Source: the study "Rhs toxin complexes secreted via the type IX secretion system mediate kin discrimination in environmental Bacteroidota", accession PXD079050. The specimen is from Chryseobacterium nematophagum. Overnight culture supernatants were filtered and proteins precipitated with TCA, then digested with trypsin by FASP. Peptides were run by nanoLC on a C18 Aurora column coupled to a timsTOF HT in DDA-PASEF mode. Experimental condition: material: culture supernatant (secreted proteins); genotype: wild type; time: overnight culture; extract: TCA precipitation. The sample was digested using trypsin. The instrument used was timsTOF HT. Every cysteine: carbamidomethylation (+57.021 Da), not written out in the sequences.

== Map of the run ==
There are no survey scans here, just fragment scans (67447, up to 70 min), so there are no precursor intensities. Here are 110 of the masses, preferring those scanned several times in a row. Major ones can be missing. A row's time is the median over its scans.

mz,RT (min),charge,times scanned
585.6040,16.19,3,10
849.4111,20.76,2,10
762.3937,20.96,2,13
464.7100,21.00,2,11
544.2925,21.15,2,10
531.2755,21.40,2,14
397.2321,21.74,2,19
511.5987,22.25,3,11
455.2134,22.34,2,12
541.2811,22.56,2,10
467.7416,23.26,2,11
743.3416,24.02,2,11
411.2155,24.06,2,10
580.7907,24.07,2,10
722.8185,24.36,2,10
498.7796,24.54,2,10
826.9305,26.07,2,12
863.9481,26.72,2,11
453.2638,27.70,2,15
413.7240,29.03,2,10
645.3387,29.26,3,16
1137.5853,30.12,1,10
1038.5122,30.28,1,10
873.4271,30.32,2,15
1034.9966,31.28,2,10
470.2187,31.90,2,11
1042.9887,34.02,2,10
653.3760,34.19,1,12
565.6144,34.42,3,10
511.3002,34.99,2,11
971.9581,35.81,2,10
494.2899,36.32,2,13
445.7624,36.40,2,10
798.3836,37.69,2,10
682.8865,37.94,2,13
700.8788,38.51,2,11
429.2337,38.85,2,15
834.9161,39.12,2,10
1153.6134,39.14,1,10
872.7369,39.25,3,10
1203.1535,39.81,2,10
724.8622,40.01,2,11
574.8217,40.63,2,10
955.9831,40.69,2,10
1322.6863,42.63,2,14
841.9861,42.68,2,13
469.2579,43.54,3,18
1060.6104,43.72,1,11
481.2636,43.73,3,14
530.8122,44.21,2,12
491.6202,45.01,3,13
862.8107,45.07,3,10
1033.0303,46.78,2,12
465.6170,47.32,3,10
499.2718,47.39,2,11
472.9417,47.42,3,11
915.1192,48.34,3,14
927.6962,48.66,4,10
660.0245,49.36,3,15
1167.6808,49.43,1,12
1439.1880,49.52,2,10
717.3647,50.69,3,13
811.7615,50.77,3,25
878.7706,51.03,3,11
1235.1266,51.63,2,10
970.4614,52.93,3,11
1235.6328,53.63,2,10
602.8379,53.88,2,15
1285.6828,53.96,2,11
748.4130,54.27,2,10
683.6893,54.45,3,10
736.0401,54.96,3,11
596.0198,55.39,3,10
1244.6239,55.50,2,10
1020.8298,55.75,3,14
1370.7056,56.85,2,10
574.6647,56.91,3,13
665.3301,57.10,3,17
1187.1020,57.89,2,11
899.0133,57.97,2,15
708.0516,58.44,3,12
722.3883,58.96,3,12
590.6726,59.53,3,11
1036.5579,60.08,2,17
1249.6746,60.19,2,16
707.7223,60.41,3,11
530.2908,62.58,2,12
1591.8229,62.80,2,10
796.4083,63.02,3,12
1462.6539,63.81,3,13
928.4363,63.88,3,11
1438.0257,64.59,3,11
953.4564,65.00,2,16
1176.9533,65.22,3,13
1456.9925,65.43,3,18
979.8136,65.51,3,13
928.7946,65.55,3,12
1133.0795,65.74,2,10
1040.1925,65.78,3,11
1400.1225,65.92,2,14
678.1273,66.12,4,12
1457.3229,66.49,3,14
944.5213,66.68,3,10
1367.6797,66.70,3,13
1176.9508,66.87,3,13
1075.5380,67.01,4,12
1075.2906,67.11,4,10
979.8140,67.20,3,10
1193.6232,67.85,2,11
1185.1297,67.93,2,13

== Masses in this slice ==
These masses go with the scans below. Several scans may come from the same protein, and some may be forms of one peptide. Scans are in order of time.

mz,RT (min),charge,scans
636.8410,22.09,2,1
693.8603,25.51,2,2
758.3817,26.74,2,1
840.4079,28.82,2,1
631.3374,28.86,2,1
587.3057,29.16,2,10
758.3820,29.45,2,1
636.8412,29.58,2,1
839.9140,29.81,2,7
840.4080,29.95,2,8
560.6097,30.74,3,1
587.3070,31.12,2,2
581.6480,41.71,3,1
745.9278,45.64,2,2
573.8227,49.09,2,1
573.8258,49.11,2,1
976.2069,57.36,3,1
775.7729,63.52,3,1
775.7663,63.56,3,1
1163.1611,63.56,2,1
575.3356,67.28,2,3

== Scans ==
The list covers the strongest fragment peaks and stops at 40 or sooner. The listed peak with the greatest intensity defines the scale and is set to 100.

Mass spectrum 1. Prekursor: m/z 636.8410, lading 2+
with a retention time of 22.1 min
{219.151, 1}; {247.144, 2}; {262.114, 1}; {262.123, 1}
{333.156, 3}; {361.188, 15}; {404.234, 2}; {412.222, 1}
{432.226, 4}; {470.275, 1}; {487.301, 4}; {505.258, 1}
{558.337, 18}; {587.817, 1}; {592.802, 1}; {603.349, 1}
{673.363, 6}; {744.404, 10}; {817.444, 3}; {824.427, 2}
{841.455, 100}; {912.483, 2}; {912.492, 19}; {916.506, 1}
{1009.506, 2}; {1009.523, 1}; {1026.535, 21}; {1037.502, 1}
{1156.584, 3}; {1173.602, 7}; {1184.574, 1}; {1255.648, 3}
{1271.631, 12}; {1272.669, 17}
Proposed sequence: VFNAPADAPSKR
Certainty: secure, 99%
From: DUF4377 domain-containing protein (D1632_17330, A0A3M7L5R5)
Identified fragments: 219.151 (a2), 247.144 (b2), 333.156 (int(FNA)), 361.188 (b3), 412.222 (y8-18(2+)), 432.226 (b4), 470.275 (y4-17), 487.301 (y4), 505.258 (y10-17(2+)), 558.337 (y5), 673.363 (y6), 744.404 (y7), 824.427 (y8-17), 841.455 (y8), 912.492 (y9), 1009.506 (y10-17), 1026.535 (y10), 1156.584 (y11-17), 1173.602 (y11), 1272.669 (parent)

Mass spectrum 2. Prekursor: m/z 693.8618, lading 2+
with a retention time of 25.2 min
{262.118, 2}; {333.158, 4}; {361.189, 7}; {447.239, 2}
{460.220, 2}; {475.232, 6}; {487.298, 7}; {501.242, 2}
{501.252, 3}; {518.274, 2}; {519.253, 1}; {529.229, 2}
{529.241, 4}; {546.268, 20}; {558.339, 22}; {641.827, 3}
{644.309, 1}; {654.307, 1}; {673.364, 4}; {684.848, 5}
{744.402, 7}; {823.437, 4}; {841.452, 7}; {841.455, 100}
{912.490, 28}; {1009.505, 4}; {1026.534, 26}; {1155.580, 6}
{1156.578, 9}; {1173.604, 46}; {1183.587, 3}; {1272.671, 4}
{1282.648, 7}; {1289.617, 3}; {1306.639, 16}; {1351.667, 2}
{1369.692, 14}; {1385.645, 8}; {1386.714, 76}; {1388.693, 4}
Compared with scan 1, the neutral mass is about 114.04 Da heavier. The peaks in common include that scan's y4, y5, y6, y7, y8, y9, y10 and y11. Shifted by that mass: that scan's b2 to 361.189 (b3 here), b3 to 475.232 (b4 here), b4 to 546.268 (b5 here).
Proposed sequence: NVFNAPADAPSKR
Certainty: secure, 99%
From: DUF4377 domain-containing protein (D1632_17330, A0A3M7L5R5)
Identified fragments: 262.118 (int(FN)), 333.158 (int(FNA)), 361.189 (b3), 447.239 (a4), 475.232 (b4), 487.298 (y4), 518.274 (a5), 529.241 (b5-17), 546.268 (b5), 558.339 (y5), 673.364 (y6), 744.402 (y7), 823.437 (y8-18), 841.452 (y8), 912.490 (y9), 1009.505 (y10-17), 1026.534 (y10), 1156.578 (y11-17), 1173.604 (y11), 1272.671 (y12), 1386.714 (parent)

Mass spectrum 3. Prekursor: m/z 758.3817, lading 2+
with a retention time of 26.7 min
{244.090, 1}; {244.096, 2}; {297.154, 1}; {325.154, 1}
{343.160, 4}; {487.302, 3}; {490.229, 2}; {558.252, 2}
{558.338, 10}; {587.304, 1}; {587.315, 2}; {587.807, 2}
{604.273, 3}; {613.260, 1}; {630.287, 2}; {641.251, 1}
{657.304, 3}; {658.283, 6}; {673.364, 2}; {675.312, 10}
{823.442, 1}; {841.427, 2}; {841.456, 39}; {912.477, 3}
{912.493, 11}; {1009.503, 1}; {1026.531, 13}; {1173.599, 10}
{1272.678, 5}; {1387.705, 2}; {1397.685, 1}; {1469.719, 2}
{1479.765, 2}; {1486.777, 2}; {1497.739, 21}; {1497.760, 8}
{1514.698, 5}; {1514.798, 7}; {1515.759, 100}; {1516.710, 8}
Against scan 2, the neutral mass is about 129.04 Da heavier. Recurring here: scan 2's y4, y5, y6, y8, y9, y10, y11 and y12. Shifted by that mass: scan 2's b3 to 490.229 (b4 here), b4 to 604.273 (b5 here), b5 to 675.312 (b6 here).
Proposed sequence: ENVFNAPADAPSKR
Certainty: secure, 99%
From: DUF4377 domain-containing protein (D1632_17330, A0A3M7L5R5)
Identified fragments: 244.090 (b2), 325.154 (b3-18), 343.160 (b3), 487.302 (y4), 490.229 (b4), 558.338 (y5), 587.304 (y11(2+)), 604.273 (b5), 657.304 (b6-18), 658.283 (b6-17), 673.364 (y6), 675.312 (b6), 823.442 (y8-18), 841.456 (y8), 912.493 (y9), 1009.503 (y10-17), 1026.531 (y10), 1173.599 (y11), 1272.678 (y12), 1515.759 (parent)

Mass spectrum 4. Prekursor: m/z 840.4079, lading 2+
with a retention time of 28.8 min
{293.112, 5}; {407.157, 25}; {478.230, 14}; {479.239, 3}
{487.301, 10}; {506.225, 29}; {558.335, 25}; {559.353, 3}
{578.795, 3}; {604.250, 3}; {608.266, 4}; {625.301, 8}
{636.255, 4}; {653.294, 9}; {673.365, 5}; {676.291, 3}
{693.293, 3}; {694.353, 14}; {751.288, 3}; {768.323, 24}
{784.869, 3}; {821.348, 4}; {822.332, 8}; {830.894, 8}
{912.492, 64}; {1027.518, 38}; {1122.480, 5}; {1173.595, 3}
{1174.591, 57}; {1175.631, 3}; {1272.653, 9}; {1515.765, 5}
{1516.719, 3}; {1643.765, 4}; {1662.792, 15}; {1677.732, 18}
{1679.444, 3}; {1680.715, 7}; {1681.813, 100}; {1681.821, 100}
Compared with scan 3, the neutral mass is about 164.05 Da heavier. Recurring here: scan 3's y4, y5, y6 and y9. Moved by the same mass: that scan's b5 to 768.323 (b6 here).
Proposed sequence: YENVFN[+0.9840]APADAPSKR
Certainty: secure, 99%
From: DUF4377 domain-containing protein (D1632_17330, A0A3M7L5R5)
Identified fragments: 293.112 (b2), 407.157 (b3), 478.230 (a4), 487.301 (y4), 506.225 (b4), 558.335 (y5), 578.795 (y11-18(2+)), 625.301 (a5), 653.294 (b5), 673.365 (y6), 694.353 (y13(2+)), 751.288 (b6-17), 768.323 (b6), 821.348 (b7-18), 822.332 (b7-17), 912.492 (y9), 1027.518 (y10), 1122.480 (b10), 1174.591 (y11)

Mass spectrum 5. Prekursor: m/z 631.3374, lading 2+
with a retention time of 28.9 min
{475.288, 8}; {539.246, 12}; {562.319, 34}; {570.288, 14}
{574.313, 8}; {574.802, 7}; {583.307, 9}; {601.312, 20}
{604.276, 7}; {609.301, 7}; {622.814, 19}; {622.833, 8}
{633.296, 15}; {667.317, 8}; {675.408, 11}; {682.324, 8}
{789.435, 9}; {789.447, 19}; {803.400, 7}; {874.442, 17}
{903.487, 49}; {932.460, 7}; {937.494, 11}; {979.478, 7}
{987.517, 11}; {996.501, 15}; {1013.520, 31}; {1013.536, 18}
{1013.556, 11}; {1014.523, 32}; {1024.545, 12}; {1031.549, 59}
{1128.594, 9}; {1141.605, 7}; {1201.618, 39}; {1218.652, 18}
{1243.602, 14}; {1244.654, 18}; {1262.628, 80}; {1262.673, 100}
Proposed sequence: MVQNNLSQLSK
Certainty: secure, 99%
From: DUF4252 domain-containing protein (D1632_18020, A0A3M7L650)
Identified fragments: 475.288 (y4), 562.319 (y5), 622.814 (parent-17(2+)), 675.408 (y6), 789.447 (y7), 903.487 (y8), 1013.536 (y9-18), 1014.523 (y9-17), 1031.549 (y9)

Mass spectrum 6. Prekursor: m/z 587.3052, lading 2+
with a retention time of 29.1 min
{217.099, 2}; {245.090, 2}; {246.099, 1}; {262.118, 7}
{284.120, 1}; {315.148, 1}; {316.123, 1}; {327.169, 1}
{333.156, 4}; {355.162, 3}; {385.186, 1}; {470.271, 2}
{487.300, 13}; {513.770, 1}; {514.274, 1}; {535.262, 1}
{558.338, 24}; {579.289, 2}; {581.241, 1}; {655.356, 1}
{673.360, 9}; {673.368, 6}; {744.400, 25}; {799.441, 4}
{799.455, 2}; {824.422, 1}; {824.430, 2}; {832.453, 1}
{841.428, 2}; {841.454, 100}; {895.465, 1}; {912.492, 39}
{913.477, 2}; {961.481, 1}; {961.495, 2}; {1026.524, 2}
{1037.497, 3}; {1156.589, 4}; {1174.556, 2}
Against scan 1, this peptide measures about 99.07 Da lighter. The peaks in common include that scan's y4, y5, y6, y7, y8, y9 and y10. Moved by the same mass: that scan's b3 to 262.118 (b2 here), b4 to 333.156 (b3 here).
Proposed sequence: FNAPADAPSKR
Certainty: secure, 99%
From: DUF4377 domain-containing protein (D1632_17330, A0A3M7L5R5)
Identified fragments: 245.090 (b2-17), 262.118 (b2), 315.148 (b3-18), 333.156 (b3), 355.162 (int(APAD)), 470.271 (y4-17), 487.300 (y4), 513.770 (y10(2+)), 514.274 (y10(2+)+i), 558.338 (y5), 655.356 (y6-18), 673.360 (y6), 744.400 (y7), 824.430 (y8-17), 841.454 (y8), 895.465 (y9-17), 912.492 (y9), 1026.524 (y10)

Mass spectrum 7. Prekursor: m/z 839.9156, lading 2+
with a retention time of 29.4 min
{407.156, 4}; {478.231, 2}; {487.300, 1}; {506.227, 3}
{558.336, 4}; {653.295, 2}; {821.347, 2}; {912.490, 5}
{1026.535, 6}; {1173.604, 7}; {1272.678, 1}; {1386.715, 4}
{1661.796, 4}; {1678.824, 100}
Compared with scan 4, this peptide measures about 0.98 Da lighter. Shared peaks include that scan's b3, b4, b5, y4, y5 and y9. Shifted by that mass: that scan's y10 to 1026.535, y11 to 1173.604.
Proposed sequence: YENVFNAPADAPSKR
Certainty: secure, 99%
From: DUF4377 domain-containing protein (D1632_17330, A0A3M7L5R5)
Identified fragments: 407.156 (b3), 478.231 (a4), 487.300 (y4), 506.227 (b4), 558.336 (y5), 653.295 (b5), 821.347 (b7-17), 912.490 (y9), 1026.535 (y10), 1173.604 (y11), 1272.678 (y12), 1386.715 (y13), 1678.824 (parent)

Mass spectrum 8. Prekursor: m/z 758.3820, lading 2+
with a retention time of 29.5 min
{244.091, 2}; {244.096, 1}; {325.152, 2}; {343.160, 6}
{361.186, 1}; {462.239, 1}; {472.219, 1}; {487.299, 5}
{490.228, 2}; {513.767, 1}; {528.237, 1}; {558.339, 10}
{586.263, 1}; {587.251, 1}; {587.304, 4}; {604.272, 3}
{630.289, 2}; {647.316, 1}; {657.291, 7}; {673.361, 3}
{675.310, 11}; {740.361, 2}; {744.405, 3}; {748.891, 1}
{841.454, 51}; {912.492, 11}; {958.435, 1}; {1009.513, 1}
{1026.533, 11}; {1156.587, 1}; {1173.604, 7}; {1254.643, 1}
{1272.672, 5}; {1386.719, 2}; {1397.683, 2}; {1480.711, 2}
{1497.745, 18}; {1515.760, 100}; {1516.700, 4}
The same precursor as scan 3, but 3 min later. Shared peaks include that scan's y5, y6, y8, y9, y10, y11, y11(2+) and y12.
Proposed sequence: ENVFNAPADAPSKR
Certainty: secure, 99%
From: DUF4377 domain-containing protein (D1632_17330, A0A3M7L5R5)
Identified fragments: 244.091 (b2), 325.152 (b3-18), 343.160 (b3), 361.186 (int(NVF)), 462.239 (a4), 472.219 (b4-18), 487.299 (y4), 490.228 (b4), 513.767 (y10(2+)), 558.339 (y5), 586.263 (b5-18), 587.251 (b5-17), 587.304 (y11(2+)), 604.272 (b5), 647.316 (a6), 657.291 (b6-18), 673.361 (y6), 675.310 (b6), 744.405 (y7), 841.454 (y8), 912.492 (y9), 958.435 (b9), 1009.513 (y10-17), 1026.533 (y10), 1156.587 (y11-17), 1173.604 (y11), 1254.643 (y12-18), 1272.672 (y12), 1386.719 (y13), 1515.760 (parent)

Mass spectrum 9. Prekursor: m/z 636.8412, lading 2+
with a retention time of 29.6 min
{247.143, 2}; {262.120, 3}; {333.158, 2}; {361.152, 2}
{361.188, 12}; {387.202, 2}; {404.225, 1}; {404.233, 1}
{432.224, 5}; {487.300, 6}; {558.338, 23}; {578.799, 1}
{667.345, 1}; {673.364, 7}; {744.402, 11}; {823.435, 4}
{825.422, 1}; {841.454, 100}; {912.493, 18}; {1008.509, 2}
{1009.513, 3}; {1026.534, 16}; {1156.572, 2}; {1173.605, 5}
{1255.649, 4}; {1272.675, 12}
The same precursor as scan 1, but 7 min later. The peaks in common include that scan's y4, y5, y6, y7, y8, y9, y10 and y11.
Proposed sequence: VFNAPADAPSKR
Certainty: secure, 99%
From: DUF4377 domain-containing protein (D1632_17330, A0A3M7L5R5)
Identified fragments: 247.143 (b2), 262.120 (int(FN)), 333.158 (int(FNA)), 361.188 (b3), 404.233 (a4), 432.224 (b4), 487.300 (y4), 558.338 (y5), 673.364 (y6), 744.402 (y7), 841.454 (y8), 912.493 (y9), 1009.513 (y10-17), 1026.534 (y10), 1156.572 (y11-17), 1173.605 (y11), 1272.675 (parent)

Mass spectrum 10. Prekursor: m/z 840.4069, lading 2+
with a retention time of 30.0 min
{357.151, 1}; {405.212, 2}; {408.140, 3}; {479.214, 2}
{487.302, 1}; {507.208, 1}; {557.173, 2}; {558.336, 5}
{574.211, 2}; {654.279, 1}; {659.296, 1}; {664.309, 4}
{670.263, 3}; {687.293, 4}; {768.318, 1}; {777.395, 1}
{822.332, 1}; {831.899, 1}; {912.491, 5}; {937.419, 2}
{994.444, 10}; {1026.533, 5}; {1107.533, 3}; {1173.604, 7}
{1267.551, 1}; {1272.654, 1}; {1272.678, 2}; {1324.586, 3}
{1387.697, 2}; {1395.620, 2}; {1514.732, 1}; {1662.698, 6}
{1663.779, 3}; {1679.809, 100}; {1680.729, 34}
The same precursor as scan 4. A modification may sit on another residue here, which would move the fragments between the two sites. Shared peaks include scan 4's b6, y4, y5 and y9.
Proposed sequence: YEN[+0.9840]VFNAPADAPSKR
Certainty: secure, 99%
From: DUF4377 domain-containing protein (D1632_17330, A0A3M7L5R5)
Identified fragments: 408.140 (b3), 479.214 (a4), 487.302 (y4), 507.208 (b4), 558.336 (y5), 654.279 (b5), 768.318 (b6), 822.332 (b7-17), 831.899 (parent-17(2+)), 912.491 (y9), 1026.533 (y10), 1173.604 (y11), 1272.678 (y12), 1387.697 (y13), 1679.809 (parent)

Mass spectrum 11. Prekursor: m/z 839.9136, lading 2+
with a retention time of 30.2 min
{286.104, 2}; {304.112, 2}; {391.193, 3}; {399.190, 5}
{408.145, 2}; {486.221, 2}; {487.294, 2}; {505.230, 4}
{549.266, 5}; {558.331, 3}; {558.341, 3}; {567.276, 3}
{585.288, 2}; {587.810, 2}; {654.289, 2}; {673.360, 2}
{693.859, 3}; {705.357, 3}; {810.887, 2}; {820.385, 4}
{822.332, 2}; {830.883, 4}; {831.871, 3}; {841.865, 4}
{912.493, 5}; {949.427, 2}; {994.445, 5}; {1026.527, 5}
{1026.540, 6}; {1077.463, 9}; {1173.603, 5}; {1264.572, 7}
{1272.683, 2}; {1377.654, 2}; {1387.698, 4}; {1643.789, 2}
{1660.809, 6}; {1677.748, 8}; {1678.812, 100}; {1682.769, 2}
The same precursor as scan 7. Shared peaks include scan 7's y4, y5, y9, y10, y11 and y12.
Proposed sequence: YENVFNAPADAPSKR
Certainty: probable, 90%
From: DUF4377 domain-containing protein (D1632_17330, A0A3M7L5R5)
Identified fragments: 487.294 (y4), 558.331 (y5), 673.360 (y6), 693.859 (y13(2+)), 912.493 (y9), 1026.527 (y10), 1173.603 (y11), 1272.683 (y12), 1678.812 (parent)

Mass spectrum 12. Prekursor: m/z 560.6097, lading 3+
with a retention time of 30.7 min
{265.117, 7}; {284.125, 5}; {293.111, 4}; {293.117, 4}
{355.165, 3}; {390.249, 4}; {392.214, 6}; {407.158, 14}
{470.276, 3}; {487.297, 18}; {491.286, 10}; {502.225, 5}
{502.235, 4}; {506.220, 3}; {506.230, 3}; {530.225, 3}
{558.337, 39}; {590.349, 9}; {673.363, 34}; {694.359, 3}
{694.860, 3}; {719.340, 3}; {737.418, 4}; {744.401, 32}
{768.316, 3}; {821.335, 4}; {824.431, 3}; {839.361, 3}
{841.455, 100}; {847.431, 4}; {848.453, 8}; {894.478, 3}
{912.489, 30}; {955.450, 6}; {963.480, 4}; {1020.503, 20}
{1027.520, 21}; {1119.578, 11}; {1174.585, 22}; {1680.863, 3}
The same neutral mass as scan 4, at another charge, but 2 min later. Recurring here: that scan's b6, y4, y5, y6, y9, y10, y11 and y13(2+).
Proposed sequence: YENVFN[+0.9840]APADAPSKR
Certainty: secure, 99%
From: DUF4377 domain-containing protein (D1632_17330, A0A3M7L5R5)
Identified fragments: 265.117 (a2), 284.125 (int(N[+0.9840]AP)), 293.111 (b2), 355.165 (int(N[+0.9840]APA)), 390.249 (y3), 407.158 (b3), 470.276 (y4-17), 487.297 (y4), 506.220 (b4), 558.337 (y5), 673.363 (y6), 694.359 (y13(2+)), 694.860 (y13(2+)+i), 744.401 (y7), 768.316 (b6), 821.335 (b7-18), 824.431 (y8-17), 839.361 (b7), 841.455 (y8), 894.478 (y9-18), 912.489 (y9), 1027.520 (y10), 1174.585 (y11)

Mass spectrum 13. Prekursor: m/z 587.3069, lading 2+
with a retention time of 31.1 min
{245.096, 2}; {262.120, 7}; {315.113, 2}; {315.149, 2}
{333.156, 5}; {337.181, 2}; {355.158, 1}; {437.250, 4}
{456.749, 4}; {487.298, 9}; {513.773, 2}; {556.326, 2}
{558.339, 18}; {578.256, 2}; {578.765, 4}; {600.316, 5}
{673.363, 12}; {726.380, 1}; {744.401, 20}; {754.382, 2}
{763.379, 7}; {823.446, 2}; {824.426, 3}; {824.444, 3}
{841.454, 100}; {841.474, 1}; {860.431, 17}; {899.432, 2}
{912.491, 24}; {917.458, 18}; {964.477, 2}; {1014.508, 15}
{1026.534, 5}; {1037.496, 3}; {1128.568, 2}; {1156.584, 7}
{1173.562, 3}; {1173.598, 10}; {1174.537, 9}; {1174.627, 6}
The same precursor as scan 6, but 2 min later. Shared peaks include that scan's y4, y5, y6, y7, y8, y9, y10 and y10(2+).
Proposed sequence: FNAPADAPSKR
Certainty: secure, 99%
From: DUF4377 domain-containing protein (D1632_17330, A0A3M7L5R5)
Identified fragments: 262.120 (b2), 315.149 (b3-18), 333.156 (b3), 456.749 (y9(2+)), 487.298 (y4), 513.773 (y10(2+)), 558.339 (y5), 673.363 (y6), 744.401 (y7), 823.446 (y8-18), 824.426 (y8-17), 841.454 (y8), 912.491 (y9), 1026.534 (y10), 1173.598 (parent)

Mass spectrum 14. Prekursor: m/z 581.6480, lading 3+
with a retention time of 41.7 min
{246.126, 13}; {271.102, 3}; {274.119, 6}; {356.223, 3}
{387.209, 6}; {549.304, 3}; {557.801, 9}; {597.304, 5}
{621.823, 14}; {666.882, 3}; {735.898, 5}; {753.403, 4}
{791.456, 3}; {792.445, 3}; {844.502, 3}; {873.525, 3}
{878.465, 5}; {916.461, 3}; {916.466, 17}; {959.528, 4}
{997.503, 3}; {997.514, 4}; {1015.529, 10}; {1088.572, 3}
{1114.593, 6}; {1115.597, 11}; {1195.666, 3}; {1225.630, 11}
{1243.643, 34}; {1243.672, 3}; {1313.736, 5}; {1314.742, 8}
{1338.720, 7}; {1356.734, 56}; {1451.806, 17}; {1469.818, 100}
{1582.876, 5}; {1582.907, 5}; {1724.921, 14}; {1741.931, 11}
Proposed sequence: CILLEVVYRTPKN[+0.9840]H
Certainty: probable, 95%
From: DUF4377 domain-containing protein (D1632_17330, A0A3M7L5R5)
Identified fragments: 246.126 (a2), 271.102 (y2), 274.119 (b2), 387.209 (b3), 557.801 (y9(2+)), 597.304 (y5), 753.403 (y6), 916.461 (y7), 997.514 (y8-18), 1015.529 (y8), 1114.593 (y9), 1225.630 (y10-18), 1243.643 (y10), 1338.720 (y11-18), 1356.734 (y11), 1451.806 (y12-18), 1469.818 (y12), 1582.907 (y13)

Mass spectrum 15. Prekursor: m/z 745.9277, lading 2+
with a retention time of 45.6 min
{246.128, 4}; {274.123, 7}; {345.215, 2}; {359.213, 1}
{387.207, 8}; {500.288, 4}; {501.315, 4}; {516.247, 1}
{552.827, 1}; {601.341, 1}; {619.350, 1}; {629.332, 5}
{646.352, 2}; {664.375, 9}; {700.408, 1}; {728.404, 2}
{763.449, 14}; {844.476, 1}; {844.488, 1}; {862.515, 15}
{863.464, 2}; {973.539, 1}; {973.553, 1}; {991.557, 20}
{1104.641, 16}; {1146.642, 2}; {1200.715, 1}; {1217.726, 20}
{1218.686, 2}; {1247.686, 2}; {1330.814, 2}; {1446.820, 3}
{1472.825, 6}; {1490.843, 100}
Against scan 14, the neutral mass is about 252.08 Da lighter. Shared peaks include that scan's b2 and b3. Shifted by that mass: that scan's y5 to 345.215 (y3 here), y6 to 501.315 (y4 here), y7 to 664.375 (y5 here), y8 to 763.449 (y6 here), y9 to 862.515 (y7 here).
Proposed sequence: CILLEVVYRTPK
Certainty: secure, 99%
From: DUF4377 domain-containing protein (D1632_17330, A0A3M7L5R5)
Identified fragments: 246.128 (a2), 274.123 (b2), 345.215 (y3), 359.213 (a3), 387.207 (b3), 500.288 (b4), 501.315 (y4), 552.827 (y9(2+)), 601.341 (a5), 629.332 (b5), 664.375 (y5), 700.408 (a6), 728.404 (b6), 763.449 (y6), 862.515 (y7), 973.553 (y8-18), 991.557 (y8), 1104.641 (y9), 1146.642 (b9), 1200.715 (y10-17), 1217.726 (y10), 1247.686 (b10), 1330.814 (y11), 1490.843 (parent)

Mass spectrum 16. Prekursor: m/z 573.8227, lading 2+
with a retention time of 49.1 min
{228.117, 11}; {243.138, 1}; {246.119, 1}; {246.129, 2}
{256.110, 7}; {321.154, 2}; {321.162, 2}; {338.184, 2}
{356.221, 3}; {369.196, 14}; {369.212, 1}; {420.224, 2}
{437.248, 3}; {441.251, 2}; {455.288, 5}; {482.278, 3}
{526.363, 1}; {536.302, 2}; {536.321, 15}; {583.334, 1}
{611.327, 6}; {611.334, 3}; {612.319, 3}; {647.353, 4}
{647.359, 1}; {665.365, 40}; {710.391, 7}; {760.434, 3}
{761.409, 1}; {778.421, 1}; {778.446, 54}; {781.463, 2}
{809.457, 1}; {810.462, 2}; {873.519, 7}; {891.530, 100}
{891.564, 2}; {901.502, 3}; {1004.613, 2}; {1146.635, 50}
Proposed sequence: no reliable match

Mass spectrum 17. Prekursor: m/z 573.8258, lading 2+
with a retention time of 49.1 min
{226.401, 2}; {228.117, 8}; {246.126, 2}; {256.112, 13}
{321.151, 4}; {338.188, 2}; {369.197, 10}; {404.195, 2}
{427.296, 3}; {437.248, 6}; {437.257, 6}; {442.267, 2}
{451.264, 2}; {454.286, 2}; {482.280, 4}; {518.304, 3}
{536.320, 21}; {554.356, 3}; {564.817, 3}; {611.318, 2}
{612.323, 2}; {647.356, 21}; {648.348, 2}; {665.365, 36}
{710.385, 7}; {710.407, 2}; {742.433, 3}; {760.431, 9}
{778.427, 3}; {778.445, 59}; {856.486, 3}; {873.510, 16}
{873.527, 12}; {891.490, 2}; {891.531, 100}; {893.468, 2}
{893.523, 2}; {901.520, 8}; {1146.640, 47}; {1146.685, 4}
Proposed sequence: no confident match

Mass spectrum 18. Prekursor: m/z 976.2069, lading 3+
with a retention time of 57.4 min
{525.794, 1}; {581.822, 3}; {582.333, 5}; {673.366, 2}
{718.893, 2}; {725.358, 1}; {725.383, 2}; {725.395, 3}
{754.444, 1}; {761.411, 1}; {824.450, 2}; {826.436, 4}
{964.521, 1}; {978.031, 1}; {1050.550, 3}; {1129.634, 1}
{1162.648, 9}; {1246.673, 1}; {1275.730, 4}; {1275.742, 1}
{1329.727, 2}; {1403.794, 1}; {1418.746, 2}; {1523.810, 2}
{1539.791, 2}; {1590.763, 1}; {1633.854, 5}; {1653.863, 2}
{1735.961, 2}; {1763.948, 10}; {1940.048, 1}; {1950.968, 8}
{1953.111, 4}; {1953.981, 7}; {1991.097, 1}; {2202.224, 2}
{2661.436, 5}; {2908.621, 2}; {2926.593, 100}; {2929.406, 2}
Proposed sequence: HKENSVIEIITTASQIPQIVGTEYKK
Certainty: probable, 90%
From: Cyanophycinase (D1631_11810, A0A3M7TK37)
Identified fragments: 581.822 (y10(2+)), 582.333 (b10(2+)), 718.893 (b13(2+)), 725.383 (y6), 824.450 (y7), 826.436 (b15(2+)), 1050.550 (b9), 1162.648 (y10), 1246.673 (b11-18), 1275.730 (y11), 1403.794 (y12), 1418.746 (b13-18), 1523.810 (b14), 1633.854 (b15-18), 1763.948 (y16), 2202.224 (b20), 2661.436 (y24), 2926.593 (parent)

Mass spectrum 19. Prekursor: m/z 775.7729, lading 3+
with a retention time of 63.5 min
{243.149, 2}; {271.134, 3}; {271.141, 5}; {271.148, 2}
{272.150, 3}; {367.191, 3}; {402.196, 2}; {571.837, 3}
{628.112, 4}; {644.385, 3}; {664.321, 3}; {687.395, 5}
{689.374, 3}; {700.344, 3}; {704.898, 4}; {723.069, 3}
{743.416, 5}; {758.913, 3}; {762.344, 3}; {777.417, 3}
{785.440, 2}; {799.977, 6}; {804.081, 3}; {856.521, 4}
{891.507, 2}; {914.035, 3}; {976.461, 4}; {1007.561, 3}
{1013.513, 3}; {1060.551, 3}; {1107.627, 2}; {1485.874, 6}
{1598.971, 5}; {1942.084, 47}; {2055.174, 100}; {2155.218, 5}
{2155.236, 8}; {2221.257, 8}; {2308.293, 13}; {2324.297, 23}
Proposed sequence: NGVLDDLLLSINSGKGENILIK
Certainty: probable, 90%
From: DUF4252 domain-containing protein (D1632_18020, A0A3M7L650)
Identified fragments: 243.149 (a3), 271.141 (b3), 402.196 (int(SINS)), 799.977 (y15(2+)), 856.521 (y16(2+)), 914.035 (y17(2+)), 1485.874 (y14), 1942.084 (y18), 2055.174 (y19)

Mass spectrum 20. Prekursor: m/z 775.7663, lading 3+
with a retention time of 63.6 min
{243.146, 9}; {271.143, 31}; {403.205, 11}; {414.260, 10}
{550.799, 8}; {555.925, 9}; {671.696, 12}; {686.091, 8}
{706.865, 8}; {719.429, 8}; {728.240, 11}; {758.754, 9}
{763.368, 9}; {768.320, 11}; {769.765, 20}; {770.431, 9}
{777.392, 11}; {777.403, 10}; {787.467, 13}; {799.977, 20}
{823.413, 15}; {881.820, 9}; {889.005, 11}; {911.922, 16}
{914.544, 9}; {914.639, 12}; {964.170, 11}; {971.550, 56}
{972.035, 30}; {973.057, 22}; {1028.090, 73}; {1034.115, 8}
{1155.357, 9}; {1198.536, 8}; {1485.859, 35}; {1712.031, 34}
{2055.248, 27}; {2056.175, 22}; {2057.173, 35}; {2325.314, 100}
Same precursor as scan 19 and at about the same time. The peaks in common include that scan's b3, y14 and y15(2+).
Proposed sequence: NGVLDDLLLSINSGKGENILIK
Certainty: probable, 90%
From: DUF4252 domain-containing protein (D1632_18020, A0A3M7L650)
Identified fragments: 243.146 (a3), 271.143 (b3), 769.765 (parent-18(3+)), 770.431 (b15(2+)), 799.977 (y15(2+)), 823.413 (b8-17), 971.550 (y18(2+)), 1028.090 (y19(2+)), 1485.859 (y14), 1712.031 (y16), 2325.314 (parent)

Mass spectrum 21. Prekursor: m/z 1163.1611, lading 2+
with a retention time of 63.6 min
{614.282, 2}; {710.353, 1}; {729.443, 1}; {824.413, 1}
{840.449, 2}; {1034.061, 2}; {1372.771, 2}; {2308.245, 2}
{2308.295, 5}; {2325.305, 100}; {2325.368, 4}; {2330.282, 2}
Proposed sequence: NGVLDDLLLSINSGKGENILIK
Certainty: uncertain, 60%
From: DUF4252 domain-containing protein (D1632_18020, A0A3M7L650), if the peptide is right
Identified fragments: 614.282 (b6), 729.443 (y6), 840.449 (b8), 1372.771 (y13), 2325.305 (parent)

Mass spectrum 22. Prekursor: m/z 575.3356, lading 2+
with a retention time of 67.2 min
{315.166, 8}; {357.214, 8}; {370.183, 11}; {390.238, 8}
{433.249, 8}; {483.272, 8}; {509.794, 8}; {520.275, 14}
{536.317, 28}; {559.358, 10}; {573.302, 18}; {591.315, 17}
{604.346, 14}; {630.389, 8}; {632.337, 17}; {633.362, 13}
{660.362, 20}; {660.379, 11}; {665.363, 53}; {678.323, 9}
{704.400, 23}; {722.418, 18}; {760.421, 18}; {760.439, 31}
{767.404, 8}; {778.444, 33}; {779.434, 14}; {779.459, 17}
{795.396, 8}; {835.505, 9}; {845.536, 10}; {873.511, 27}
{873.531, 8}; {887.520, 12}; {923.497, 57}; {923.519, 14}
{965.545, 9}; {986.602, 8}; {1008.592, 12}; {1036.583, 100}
Proposed sequence: YLISNLGKNK
Certainty: secure, 99%
From: Amino acid adenylation domain-containing protein (D1632_14400, A0A3M7LB69)
Identified fragments: 390.238 (b3), 559.358 (y5), 573.302 (b5-18), 591.315 (b5), 704.400 (b6), 760.439 (y7), 873.511 (y8), 986.602 (y9)

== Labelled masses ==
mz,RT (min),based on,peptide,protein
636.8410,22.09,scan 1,VFNAPADAPSKR,DUF4377 domain-containing protein (A0A3M7L5R5)
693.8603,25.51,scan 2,NVFNAPADAPSKR,DUF4377 domain-containing protein (A0A3M7L5R5)
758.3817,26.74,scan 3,ENVFNAPADAPSKR,DUF4377 domain-containing protein (A0A3M7L5R5)
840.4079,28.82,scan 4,YENVFN[+0.9840]APADAPSKR,DUF4377 domain-containing protein (A0A3M7L5R5)
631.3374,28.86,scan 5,MVQNNLSQLSK,DUF4252 domain-containing protein (A0A3M7L650)
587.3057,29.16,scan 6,FNAPADAPSKR,DUF4377 domain-containing protein (A0A3M7L5R5)
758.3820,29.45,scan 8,ENVFNAPADAPSKR,DUF4377 domain-containing protein (A0A3M7L5R5)
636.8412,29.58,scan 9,VFNAPADAPSKR,DUF4377 domain-containing protein (A0A3M7L5R5)
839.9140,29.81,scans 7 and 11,YENVFNAPADAPSKR,DUF4377 domain-containing protein (A0A3M7L5R5)
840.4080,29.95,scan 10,YEN[+0.9840]VFNAPADAPSKR,DUF4377 domain-containing protein (A0A3M7L5R5)
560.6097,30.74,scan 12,YENVFN[+0.9840]APADAPSKR,DUF4377 domain-containing protein (A0A3M7L5R5)
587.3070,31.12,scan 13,FNAPADAPSKR,DUF4377 domain-containing protein (A0A3M7L5R5)
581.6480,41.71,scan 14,CILLEVVYRTPKN[+0.9840]H,DUF4377 domain-containing protein (A0A3M7L5R5)
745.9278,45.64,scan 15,CILLEVVYRTPK,DUF4377 domain-containing protein (A0A3M7L5R5)
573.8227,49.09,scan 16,unassigned,-
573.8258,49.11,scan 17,unassigned,-
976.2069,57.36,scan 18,HKENSVIEIITTASQIPQIVGTEYKK,Cyanophycinase (A0A3M7TK37)
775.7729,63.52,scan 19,NGVLDDLLLSINSGKGENILIK,DUF4252 domain-containing protein (A0A3M7L650)
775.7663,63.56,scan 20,NGVLDDLLLSINSGKGENILIK,DUF4252 domain-containing protein (A0A3M7L650)
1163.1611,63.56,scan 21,NGVLDDLLLSINSGKGENILIK (uncertain),"DUF4252 domain-containing protein (A0A3M7L650), if the peptide is right"
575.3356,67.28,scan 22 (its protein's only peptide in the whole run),YLISNLGKNK,Amino acid adenylation domain-containing protein (A0A3M7LB69) (rests on one peptide)

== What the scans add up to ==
- Scans 1, 2, 3, 4, 6, 7, 8, 9, 10, 11, 12, 13, 14 and 15: 7 peptides of DUF4377 domain-containing protein (D1632_17330, A0A3M7L5R5). These scans cover residues 149-177 of its 177 residues.
- Scans 5, 19 and 20: 2 peptides of DUF4252 domain-containing protein (D1632_18020, A0A3M7L650). These scans cover residues 92-102 and 135-156 of its 426 residues. Scan 21 may belong here too.